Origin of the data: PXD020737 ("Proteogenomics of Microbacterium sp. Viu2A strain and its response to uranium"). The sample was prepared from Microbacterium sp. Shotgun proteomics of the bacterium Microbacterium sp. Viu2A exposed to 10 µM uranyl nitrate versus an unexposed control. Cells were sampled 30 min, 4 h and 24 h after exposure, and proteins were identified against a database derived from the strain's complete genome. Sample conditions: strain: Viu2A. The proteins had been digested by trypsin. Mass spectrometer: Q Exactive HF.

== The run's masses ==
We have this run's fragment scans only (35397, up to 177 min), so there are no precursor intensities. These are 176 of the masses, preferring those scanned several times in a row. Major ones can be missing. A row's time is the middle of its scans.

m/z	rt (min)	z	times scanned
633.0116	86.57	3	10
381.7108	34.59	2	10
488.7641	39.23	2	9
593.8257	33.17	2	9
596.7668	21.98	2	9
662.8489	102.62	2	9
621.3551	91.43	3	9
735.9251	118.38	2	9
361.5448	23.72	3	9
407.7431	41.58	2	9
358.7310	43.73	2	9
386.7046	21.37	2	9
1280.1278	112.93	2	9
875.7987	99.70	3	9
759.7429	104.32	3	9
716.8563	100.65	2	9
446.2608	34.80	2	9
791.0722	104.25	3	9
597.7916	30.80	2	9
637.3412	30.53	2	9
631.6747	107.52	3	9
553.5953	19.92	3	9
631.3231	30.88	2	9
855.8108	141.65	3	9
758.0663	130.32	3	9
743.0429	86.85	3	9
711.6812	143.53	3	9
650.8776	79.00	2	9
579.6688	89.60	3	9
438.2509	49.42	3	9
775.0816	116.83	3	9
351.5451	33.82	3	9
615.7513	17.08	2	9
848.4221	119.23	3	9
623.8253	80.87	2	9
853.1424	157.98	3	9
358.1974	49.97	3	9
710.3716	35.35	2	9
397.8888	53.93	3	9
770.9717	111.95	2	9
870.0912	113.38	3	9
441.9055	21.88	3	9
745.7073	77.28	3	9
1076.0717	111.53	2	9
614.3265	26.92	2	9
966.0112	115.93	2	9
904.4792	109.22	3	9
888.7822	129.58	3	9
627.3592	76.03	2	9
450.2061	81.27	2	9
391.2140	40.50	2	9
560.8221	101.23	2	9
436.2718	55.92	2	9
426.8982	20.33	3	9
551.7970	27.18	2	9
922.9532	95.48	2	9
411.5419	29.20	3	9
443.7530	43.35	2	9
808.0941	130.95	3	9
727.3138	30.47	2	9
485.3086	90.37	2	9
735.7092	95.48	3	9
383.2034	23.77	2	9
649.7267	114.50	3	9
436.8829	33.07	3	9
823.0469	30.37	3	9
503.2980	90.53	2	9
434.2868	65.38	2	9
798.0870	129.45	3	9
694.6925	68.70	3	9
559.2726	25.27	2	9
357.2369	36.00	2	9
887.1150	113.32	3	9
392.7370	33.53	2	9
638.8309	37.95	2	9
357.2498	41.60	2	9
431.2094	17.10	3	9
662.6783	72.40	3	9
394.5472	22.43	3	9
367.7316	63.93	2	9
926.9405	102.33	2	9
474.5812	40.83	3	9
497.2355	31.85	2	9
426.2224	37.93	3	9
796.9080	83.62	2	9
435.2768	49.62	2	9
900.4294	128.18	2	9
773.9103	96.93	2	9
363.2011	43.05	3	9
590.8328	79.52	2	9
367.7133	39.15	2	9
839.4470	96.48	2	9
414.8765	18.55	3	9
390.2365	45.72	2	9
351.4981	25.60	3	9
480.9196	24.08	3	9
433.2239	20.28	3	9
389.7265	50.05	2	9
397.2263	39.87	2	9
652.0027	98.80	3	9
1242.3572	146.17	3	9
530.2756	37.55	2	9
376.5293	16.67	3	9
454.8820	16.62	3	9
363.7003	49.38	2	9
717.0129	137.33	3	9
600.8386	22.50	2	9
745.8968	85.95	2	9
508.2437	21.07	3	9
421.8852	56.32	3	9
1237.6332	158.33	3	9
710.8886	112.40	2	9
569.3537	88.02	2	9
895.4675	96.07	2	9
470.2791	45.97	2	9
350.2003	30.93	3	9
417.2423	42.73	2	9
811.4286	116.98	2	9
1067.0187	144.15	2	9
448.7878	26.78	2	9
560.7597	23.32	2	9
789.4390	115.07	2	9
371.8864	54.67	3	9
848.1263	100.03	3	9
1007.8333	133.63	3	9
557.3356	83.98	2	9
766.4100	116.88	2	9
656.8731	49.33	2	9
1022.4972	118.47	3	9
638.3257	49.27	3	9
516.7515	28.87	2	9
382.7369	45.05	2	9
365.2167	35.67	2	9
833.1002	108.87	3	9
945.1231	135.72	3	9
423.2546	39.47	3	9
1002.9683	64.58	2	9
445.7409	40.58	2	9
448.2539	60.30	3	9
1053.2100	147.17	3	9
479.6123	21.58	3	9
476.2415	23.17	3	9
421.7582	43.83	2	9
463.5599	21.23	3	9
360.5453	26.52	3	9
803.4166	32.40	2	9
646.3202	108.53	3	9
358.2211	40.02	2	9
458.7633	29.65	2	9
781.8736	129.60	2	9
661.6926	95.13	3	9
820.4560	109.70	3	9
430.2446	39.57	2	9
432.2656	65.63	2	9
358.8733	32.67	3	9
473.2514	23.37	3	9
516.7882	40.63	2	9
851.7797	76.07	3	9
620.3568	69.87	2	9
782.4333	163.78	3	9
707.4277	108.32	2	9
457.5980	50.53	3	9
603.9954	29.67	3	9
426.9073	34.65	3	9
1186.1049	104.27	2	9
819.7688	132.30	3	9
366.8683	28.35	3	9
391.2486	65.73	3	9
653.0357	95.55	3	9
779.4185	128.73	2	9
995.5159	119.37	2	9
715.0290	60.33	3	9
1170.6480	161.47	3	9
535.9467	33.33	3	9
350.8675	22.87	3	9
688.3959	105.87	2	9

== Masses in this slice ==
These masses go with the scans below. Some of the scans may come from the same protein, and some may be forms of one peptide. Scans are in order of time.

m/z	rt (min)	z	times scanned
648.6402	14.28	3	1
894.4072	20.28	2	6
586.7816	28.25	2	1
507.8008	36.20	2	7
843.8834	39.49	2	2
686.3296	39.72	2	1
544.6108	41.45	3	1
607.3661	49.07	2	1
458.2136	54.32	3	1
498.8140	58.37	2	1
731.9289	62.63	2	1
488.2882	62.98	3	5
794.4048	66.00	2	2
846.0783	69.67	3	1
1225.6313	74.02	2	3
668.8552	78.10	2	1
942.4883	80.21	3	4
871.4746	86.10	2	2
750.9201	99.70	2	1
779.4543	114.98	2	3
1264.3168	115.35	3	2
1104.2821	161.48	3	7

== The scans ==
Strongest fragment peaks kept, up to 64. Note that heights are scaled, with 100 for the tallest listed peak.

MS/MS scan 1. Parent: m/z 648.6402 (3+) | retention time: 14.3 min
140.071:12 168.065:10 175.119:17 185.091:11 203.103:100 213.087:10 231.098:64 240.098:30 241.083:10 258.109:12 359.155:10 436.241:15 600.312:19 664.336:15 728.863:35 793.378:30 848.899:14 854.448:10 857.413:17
Fragment annotation: 175.119 is y1, 436.241 is y8(2+), 600.312 is y11(2+), 664.336 is y12(2+), 728.863 is y13(2+), 793.378 is y14(2+), 857.413 is y15(2+), 231.098 is b2, 359.155 is b3, 854.448 is y8-NH3, 848.899 is y15-NH3(2+), 213.087 is b2-H2O, 203.103 is a2, 240.098 is internal EQ-H2O, 258.109 is internal EQ
Putative peptide: TEQEEQAEQPTSSAPRR
Assignment confidence: fairly high
Protein: Response regulator (NMQ05_09030, A0ACD4BCA7, Microbacterium maritypicum)

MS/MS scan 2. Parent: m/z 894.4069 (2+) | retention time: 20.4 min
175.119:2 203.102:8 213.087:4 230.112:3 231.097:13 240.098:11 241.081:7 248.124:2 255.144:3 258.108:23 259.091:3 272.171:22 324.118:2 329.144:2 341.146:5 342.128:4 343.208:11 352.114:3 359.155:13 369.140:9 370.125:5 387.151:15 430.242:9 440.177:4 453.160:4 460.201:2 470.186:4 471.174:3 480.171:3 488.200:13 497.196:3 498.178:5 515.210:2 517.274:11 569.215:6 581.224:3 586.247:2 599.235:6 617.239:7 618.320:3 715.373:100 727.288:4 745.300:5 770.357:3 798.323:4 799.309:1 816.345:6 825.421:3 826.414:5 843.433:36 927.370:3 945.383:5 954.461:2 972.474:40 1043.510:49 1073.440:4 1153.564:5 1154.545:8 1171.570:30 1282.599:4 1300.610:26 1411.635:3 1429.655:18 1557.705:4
Compared with scan 1, this peptide measures about 156.10 Da lighter. Shared peaks include that scan's b2, b3 and y1.
Fragment annotation: 175.119 is y1, 272.171 is y2, 343.208 is y3, 430.242 is y4, 517.274 is y5, 618.320 is y6, 715.373 is y7, 843.433 is y8, 972.474 is y9, 1043.510 is y10, 1171.570 is y11, 1300.610 is y12, 1429.655 is y13, 1557.705 is y14, 231.097 is b2, 359.155 is b3, 488.200 is b4, 617.239 is b5, 745.300 is b6, 816.345 is b7, 945.383 is b8, 1073.440 is b9, 255.144 is y2-NH3, 825.421 is y8-H2O, 826.414 is y8-NH3, 954.461 is y9-H2O, 1153.564 is y11-H2O, 1154.545 is y11-NH3, 1282.599 is y12-H2O, 1411.635 is y13-H2O, 770.357 is y14-H2O(2+), 213.087 is b2-H2O, 341.146 is b3-H2O, 342.128 is b3-NH3, 470.186 is b4-H2O, 471.174 is b4-NH3, 599.235 is b5-H2O, 727.288 is b6-H2O, 798.323 is b7-H2O, 799.309 is b7-NH3, 927.370 is b8-H2O, 203.102 is a2, 460.201 is a4, 230.112 is internal EQ-CO, 240.098 is internal EQ-H2O, 241.081 is internal EE-H2O, 258.108 is internal EQ, 259.091 is internal EE, 329.144 is internal EQA, 369.140 is internal EQE-H2O, 387.151 is internal EQE, 515.210 is internal QEEQ
Putative peptide: TEQEEQAEQPTSSAPR
Assignment confidence: high
Protein: Response regulator (NMQ05_09030, A0ACD4BCA7, Microbacterium maritypicum)

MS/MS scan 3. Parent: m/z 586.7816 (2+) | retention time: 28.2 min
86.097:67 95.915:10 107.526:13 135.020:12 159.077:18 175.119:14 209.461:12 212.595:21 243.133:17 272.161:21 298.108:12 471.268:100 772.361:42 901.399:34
Fragment annotation: 175.119 is y1, 471.268 is y4, 772.361 is y7, 901.399 is y8, 159.077 is b2, 272.161 is b3, 243.133 is internal LE, 86.097 is Imm-L/I
Putative peptide: SALEADDPAQR
Assignment confidence: high
Protein: Sensor histidine kinase (NMQ05_17585, A0ACD4B5L7, Microbacterium maritypicum)

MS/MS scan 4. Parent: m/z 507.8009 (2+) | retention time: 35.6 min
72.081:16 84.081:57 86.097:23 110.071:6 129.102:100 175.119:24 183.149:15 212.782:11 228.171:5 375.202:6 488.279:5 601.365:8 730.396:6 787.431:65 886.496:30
Fragment annotation: 175.119 is y1, 375.202 is y3, 488.279 is y4, 601.365 is y5, 730.396 is y6, 787.431 is y7, 886.496 is y8, 228.171 is b2, 72.081 is Imm-V, 84.081 is Imm-K-NH3, 86.097 is Imm-L/I
Putative peptide: KVGELLAER
Assignment confidence: high
Protein: 50S ribosomal protein L18 (rplR, A0ACD4B450, Microbacterium maritypicum)

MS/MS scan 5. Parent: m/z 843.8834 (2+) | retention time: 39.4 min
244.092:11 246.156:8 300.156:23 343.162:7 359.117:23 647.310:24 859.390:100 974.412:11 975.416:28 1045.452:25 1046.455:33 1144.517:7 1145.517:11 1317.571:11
Fragment annotation: 246.156 is y2, 647.310 is y7, 859.390 is y9, 974.412 is y10, 1045.452 is y11, 1144.517 is y12, 300.156 is b3, 244.092 is internal DAG, 343.162 is internal AGDV, 359.117 is internal DAGD
Putative peptide: IADAGDVADPDGSAGEAR
Assignment confidence: fairly high
Protein: Formimidoylglutamase (MLI01_06070, A0A4Y4B4U7, Microbacterium maritypicum)

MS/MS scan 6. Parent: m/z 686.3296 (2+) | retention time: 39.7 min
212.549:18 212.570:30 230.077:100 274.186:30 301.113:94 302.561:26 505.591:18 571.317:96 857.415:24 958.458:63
Fragment annotation: 274.186 is y2, 571.317 is y5, 857.415 is y8, 958.458 is y9, 230.077 is b2, 301.113 is b3
Putative peptide: NDALTNGDPAEVR
Assignment confidence: high
Protein: Glycosyl/glycerophosphate transferase (MLI01_17210, A0A4Y4B5B2, Microbacterium maritypicum)

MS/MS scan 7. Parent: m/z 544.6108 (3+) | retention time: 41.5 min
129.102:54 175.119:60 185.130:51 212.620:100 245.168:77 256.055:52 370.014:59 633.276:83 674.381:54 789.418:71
Fragment annotation: 175.119 is y1, 674.381 is y6, 789.418 is y7, 633.276 is b6, 185.130 is internal AI
Putative peptide: HHETGAPLDSAIVER
Assignment confidence: fairly high
Protein: M3 family metallopeptidase (F6W70_09935, A0AAD3X5I1, Microbacterium maritypicum)

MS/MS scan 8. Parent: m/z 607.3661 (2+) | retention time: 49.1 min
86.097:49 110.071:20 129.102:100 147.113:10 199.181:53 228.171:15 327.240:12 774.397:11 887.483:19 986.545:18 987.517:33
Fragment annotation: 147.113 is y1, 986.545 is y9, 228.171 is b2, 129.102 is y1-H2O, 86.097 is Imm-L/I
Putative peptide: KVGELLAERAK
Assignment confidence: low
Protein: 50S ribosomal protein L18 (rplR, A0ACD4B450, Microbacterium maritypicum), if the peptide is right

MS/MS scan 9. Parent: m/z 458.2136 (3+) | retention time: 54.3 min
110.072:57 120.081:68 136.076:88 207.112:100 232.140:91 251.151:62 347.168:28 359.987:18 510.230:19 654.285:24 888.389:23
Fragment annotation: 232.140 is y2, 347.168 is y3, 510.230 is y4, 654.285 is y6, 888.389 is y8, 207.112 is a2, 251.151 is internal LH, 110.072 is Imm-H, 120.081 is Imm-F, 136.076 is Imm-Y
Putative peptide: SFLHYAGSYDGR
Assignment confidence: fairly high
Protein: Putative phenylacetic acid degradation protein PaaC/phenylacetate-CoA oxygenase, PaaI subunit (MLI01_12830, A0A4Y4B3R9, Microbacterium maritypicum)

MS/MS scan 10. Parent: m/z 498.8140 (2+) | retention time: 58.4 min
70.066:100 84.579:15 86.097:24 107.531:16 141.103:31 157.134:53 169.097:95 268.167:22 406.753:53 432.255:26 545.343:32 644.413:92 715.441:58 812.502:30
Fragment annotation: 432.255 is y4, 545.343 is y5, 644.413 is y6, 715.441 is y7, 812.502 is y8, 406.753 is y8(2+), 157.134 is a2, 141.103 is internal AP-CO, 169.097 is internal AP, 268.167 is internal PAV, 70.066 is Imm-P, 86.097 is Imm-L/I
Putative peptide: LAPAVLTGVR
Assignment confidence: high
Protein: Glycosyl/glycerophosphate transferase (MLI01_17210, A0A4Y4B5B2, Microbacterium maritypicum)

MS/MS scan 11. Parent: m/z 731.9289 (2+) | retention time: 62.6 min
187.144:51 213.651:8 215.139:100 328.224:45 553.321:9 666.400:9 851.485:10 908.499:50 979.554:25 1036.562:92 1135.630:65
Fragment annotation: 1135.630 is y10, 215.139 is b2, 328.224 is b3, 187.144 is a2
Putative peptide: TLIITPYDKSALK
Assignment confidence: low
Protein: Ribosome recycling factor (frr, A0ACD4B1T8, Microbacterium maritypicum), if the peptide is right

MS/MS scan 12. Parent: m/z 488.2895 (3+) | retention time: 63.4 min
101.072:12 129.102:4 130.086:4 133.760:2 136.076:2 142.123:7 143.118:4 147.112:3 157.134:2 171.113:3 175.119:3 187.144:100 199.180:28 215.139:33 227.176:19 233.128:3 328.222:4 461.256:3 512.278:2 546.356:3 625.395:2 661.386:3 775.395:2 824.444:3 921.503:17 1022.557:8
Fragment annotation: 147.112 is y1, 546.356 is y5, 661.386 is y6, 824.444 is y7, 921.503 is y8, 461.256 is y8(2+), 1022.557 is y9, 215.139 is b2, 328.222 is b3, 129.102 is y1-H2O, 130.086 is y1-NH3, 187.144 is a2, 199.180 is internal LI-CO, 227.176 is internal LI, 136.076 is Imm-Y
Putative peptide: TLIITPYDKSALK
Assignment confidence: high
Protein: Ribosome recycling factor (frr, A0ACD4B1T8, Microbacterium maritypicum)

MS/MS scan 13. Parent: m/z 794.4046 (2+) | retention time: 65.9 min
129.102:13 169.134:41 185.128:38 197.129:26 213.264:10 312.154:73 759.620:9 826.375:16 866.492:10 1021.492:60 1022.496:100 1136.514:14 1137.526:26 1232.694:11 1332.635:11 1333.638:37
Fragment annotation: 1021.492 is y9, 1136.514 is y10, 1332.635 is y12, 185.128 is b2, 312.154 is internal PVD
Putative peptide: IAAPVDPVYETAEGR
Assignment confidence: fairly high
Protein: Glycosyl/glycerophosphate transferase (MLI01_17210, A0A4Y4B5B2, Microbacterium maritypicum)

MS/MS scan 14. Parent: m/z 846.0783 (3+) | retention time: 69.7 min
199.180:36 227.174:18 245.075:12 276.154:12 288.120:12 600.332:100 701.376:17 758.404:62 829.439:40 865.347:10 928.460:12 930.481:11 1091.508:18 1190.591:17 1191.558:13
Fragment annotation: 276.154 is y2, 600.332 is y6, 701.376 is y7, 758.404 is y8, 829.439 is y9, 930.481 is y10, 227.174 is b2, 928.460 is b9, 1091.508 is b10, 1190.591 is b11, 199.180 is a2, 245.075 is internal DE
Putative peptide: LLGYDSHAAYVTADETAGTPGAVEK
Assignment confidence: fairly high
Protein: M3 family metallopeptidase (F6W70_09935, A0AAD3X5I1, Microbacterium maritypicum)

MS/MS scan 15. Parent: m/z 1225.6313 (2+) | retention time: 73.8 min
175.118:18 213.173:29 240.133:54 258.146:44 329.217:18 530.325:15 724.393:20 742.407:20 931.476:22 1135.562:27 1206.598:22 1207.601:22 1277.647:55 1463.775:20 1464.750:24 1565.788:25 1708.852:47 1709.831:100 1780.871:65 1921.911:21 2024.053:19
Fragment annotation: 175.118 is y1, 530.325 is y4, 931.476 is y8, 1135.562 is y10, 1206.598 is y11, 1277.647 is y12, 1463.775 is y14, 1708.852 is y17, 258.146 is b3, 742.407 is b8, 240.133 is b3-H2O, 724.393 is b8-H2O, 1207.601 is y11+i
Putative peptide: VSAVADKAGSTSVAAGFAQSDELIR
Assignment confidence: fairly high
Protein: DNA starvation/stationary phase protection protein (NMQ05_09340, A0ACD4B1F5, Microbacterium maritypicum)

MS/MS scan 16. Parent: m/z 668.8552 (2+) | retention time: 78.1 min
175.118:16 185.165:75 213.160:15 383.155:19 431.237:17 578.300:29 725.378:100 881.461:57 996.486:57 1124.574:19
Fragment annotation: 175.118 is y1, 431.237 is y4, 578.300 is y5, 725.378 is y6, 881.461 is y8, 996.486 is y9, 213.160 is b2, 185.165 is a2
Putative peptide: VLQDGVFFAANR
Assignment confidence: high
Protein: M3 family metallopeptidase (F6W70_09935, A0AAD3X5I1, Microbacterium maritypicum)

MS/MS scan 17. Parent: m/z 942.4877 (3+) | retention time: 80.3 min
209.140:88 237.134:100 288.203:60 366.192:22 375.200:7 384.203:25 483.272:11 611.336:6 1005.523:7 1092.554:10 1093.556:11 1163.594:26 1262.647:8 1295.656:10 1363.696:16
Fragment annotation: 288.203 is y2, 1005.523 is y9, 1092.554 is y10, 1163.594 is y11, 1262.647 is y12, 1363.696 is y13, 237.134 is b2, 384.203 is b3, 483.272 is b4, 611.336 is b5, 366.192 is b3-H2O, 209.140 is a2, 375.200 is internal FVQ, 1093.556 is y10+i
Putative peptide: HVFVQLVDDSKGHTVASASTLETDLR
Assignment confidence: fairly high
Protein: 50S ribosomal protein L18 (rplR, A0ACD4B450, Microbacterium maritypicum)

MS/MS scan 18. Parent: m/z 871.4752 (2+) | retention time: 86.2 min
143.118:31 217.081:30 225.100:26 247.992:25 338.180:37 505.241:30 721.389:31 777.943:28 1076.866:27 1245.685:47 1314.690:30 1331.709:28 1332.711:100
Fragment annotation: 1314.690 is y11, 1331.709 is b11, 143.118 is a2
Putative peptide: GLEKDRWFLVSHIAA
Assignment confidence: low
Protein: DNA starvation/stationary phase protection protein (NMQ05_09340, A0ACD4B1F5, Microbacterium maritypicum), if the peptide is right

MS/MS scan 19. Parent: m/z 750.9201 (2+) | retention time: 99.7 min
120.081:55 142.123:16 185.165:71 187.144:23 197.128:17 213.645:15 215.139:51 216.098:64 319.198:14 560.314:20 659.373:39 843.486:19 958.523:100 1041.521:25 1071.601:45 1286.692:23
Fragment annotation: 659.373 is y6, 843.486 is y8, 958.523 is y9, 1071.601 is y10, 1286.692 is y12, 215.139 is b2, 197.128 is b2-H2O, 187.144 is a2, 216.098 is internal SQ
Putative peptide: LTSQLDAIVDNIAK
Assignment confidence: fairly high
Protein: Asp-tRNA(Asn)/Glu-tRNA(Gln) amidotransferase subunit GatC (gatC, A0ACD4B1B5, Microbacterium maritypicum)

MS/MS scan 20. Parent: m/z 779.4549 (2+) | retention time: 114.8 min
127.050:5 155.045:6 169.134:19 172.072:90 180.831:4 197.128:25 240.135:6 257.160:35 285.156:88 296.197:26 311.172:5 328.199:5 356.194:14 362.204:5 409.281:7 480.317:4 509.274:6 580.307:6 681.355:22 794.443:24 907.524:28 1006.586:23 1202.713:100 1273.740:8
Fragment annotation: 362.204 is y3, 509.274 is y4, 580.307 is y5, 681.355 is y6, 794.443 is y7, 907.524 is y8, 1006.586 is y9, 1202.713 is y11, 1273.740 is y12, 172.072 is b2, 285.156 is b3, 356.194 is b4, 155.045 is b2-NH3, 257.160 is a3, 328.199 is a4, 169.134 is internal PV-CO, 197.128 is internal PV, 296.197 is internal PVV, 409.281 is internal PVVL
Putative peptide: GNIAPVVLLTAFSQK
Assignment confidence: high
Protein: Response regulator (NMQ05_09030, A0ACD4BCA7, Microbacterium maritypicum)

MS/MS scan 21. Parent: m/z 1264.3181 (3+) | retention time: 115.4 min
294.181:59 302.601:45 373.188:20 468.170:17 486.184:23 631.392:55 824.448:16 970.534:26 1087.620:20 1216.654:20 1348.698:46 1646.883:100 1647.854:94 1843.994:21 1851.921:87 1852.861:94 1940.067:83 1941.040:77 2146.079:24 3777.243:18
Fragment annotation: 631.392 is y5, 1087.620 is y9, 1216.654 is y10, 1646.883 is y14, 1940.067 is y17, 970.534 is y17(2+), 1851.921 is b19, 373.188 is y3-NH3, 486.184 is b5-H2O, 294.181 is internal PPV
Putative peptide: SEGTEPFQVAAAGGHAEVLPPVPGYLEVELDKLQSR
Assignment confidence: low
Protein: 30S ribosomal protein S4 (rpsD, A0ACD4BAF8, Microbacterium maritypicum), if the peptide is right

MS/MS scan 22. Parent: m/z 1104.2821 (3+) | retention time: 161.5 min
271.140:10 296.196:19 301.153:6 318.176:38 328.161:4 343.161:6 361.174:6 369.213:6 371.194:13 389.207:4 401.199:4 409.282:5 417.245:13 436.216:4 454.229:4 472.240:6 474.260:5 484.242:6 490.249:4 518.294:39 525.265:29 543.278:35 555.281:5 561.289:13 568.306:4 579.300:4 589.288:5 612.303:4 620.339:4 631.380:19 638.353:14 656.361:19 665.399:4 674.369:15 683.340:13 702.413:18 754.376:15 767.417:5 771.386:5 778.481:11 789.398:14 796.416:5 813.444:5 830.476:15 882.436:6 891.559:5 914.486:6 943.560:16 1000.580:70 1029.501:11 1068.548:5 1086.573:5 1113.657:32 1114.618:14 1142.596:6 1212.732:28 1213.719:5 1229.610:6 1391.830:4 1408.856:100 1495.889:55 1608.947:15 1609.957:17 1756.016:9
Fragment annotation: 318.176 is y3, 417.245 is y4, 518.294 is y5, 631.380 is y6, 702.413 is y7, 830.476 is y8, 943.560 is y9, 1000.580 is y10, 1113.657 is y11, 1212.732 is y12, 1408.856 is y14, 1495.889 is y15, 1608.947 is y16, 1756.016 is y17, 389.207 is b4, 490.249 is b5, 561.289 is b6, 674.369 is b7, 789.398 is b8, 1086.573 is b11, 301.153 is y3-NH3, 813.444 is y8-NH3, 1391.830 is y14-NH3, 371.194 is b4-H2O, 472.240 is b5-H2O, 543.278 is b6-H2O, 656.361 is b7-H2O, 771.386 is b8-H2O, 1068.548 is b11-H2O, 271.140 is internal AAQ, 296.196 is internal PVV, 328.161 is internal GAAQ, 361.174 is internal STTA, 369.213 is internal PTVA, 409.282 is internal PVVL, 1609.957 is y16+i
Putative peptide: TVSTTAIDPTVAAGAAQFLSPVVLGLQALTVNGK
Assignment confidence: high
Protein: DNA starvation/stationary phase protection protein (NMQ05_09340, A0ACD4B1F5, Microbacterium maritypicum)

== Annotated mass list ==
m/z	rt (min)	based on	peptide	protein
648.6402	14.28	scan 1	TEQEEQAEQPTSSAPRR	Response regulator (A0ACD4BCA7)
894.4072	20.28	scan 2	TEQEEQAEQPTSSAPR	Response regulator (A0ACD4BCA7)
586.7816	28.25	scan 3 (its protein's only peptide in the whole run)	SALEADDPAQR	Sensor histidine kinase (A0ACD4B5L7) (rests on one peptide)
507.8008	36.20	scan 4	KVGELLAER	rplR
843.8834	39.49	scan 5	IADAGDVADPDGSAGEAR	Formimidoylglutamase (A0A4Y4B4U7)
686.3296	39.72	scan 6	NDALTNGDPAEVR	Glycosyl/glycerophosphate transferase (A0A4Y4B5B2)
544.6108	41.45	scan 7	HHETGAPLDSAIVER	M3 family metallopeptidase (A0AAD3X5I1)
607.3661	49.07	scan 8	KVGELLAERAK (uncertain)	rplR, if the peptide is right
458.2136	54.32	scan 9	SFLHYAGSYDGR	Putative phenylacetic acid degradation protein PaaC/phenylacetate-CoA oxygenase, PaaI subunit (A0A4Y4B3R9)
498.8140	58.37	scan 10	LAPAVLTGVR	Glycosyl/glycerophosphate transferase (A0A4Y4B5B2)
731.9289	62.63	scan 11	TLIITPYDKSALK (uncertain)	frr, if the peptide is right
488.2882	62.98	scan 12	TLIITPYDKSALK	frr
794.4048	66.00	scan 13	IAAPVDPVYETAEGR	Glycosyl/glycerophosphate transferase (A0A4Y4B5B2)
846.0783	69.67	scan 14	LLGYDSHAAYVTADETAGTPGAVEK	M3 family metallopeptidase (A0AAD3X5I1)
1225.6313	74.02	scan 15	VSAVADKAGSTSVAAGFAQSDELIR	DNA starvation/stationary phase protection protein (A0ACD4B1F5)
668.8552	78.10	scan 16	VLQDGVFFAANR	M3 family metallopeptidase (A0AAD3X5I1)
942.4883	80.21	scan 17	HVFVQLVDDSKGHTVASASTLETDLR	rplR
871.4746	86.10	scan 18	GLEKDRWFLVSHIAA (uncertain)	DNA starvation/stationary phase protection protein (A0ACD4B1F5), if the peptide is right
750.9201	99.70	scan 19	LTSQLDAIVDNIAK	gatC
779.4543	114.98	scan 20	GNIAPVVLLTAFSQK	Response regulator (A0ACD4BCA7)
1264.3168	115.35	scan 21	SEGTEPFQVAAAGGHAEVLPPVPGYLEVELDKLQSR (uncertain)	rpsD, if the peptide is right
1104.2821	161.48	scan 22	TVSTTAIDPTVAAGAAQFLSPVVLGLQALTVNGK	DNA starvation/stationary phase protection protein (A0ACD4B1F5)

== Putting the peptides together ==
- Scans 1, 2 and 20: 3 peptides of Response regulator (NMQ05_09030, A0ACD4BCA7, Microbacterium maritypicum). These scans cover residues 2-18 and 86-100 of its 206 residues.
- Scans 4 and 17: 2 peptides of 50S ribosomal protein L18 (rplR, A0ACD4B450, Microbacterium maritypicum). These scans cover residues 38-63 and 75-83 of its 119 residues. Scan 8 may belong here too.
- Scans 6, 10 and 13: 3 peptides of Glycosyl/glycerophosphate transferase (MLI01_17210, A0A4Y4B5B2, Microbacterium maritypicum). These scans cover residues 82-91, 101-115 and 283-295 of its 478 residues.
- Scans 7, 14 and 16: 3 peptides of M3 family metallopeptidase (F6W70_09935, A0AAD3X5I1, Microbacterium maritypicum). These scans cover residues 276-300, 367-378 and 523-537 of its 683 residues.
- Scans 15 and 22: 2 peptides of DNA starvation/stationary phase protection protein (NMQ05_09340, A0ACD4B1F5, Microbacterium maritypicum). These scans cover residues 6-39 and 86-110 of its 161 residues. Scan 18 may belong here too.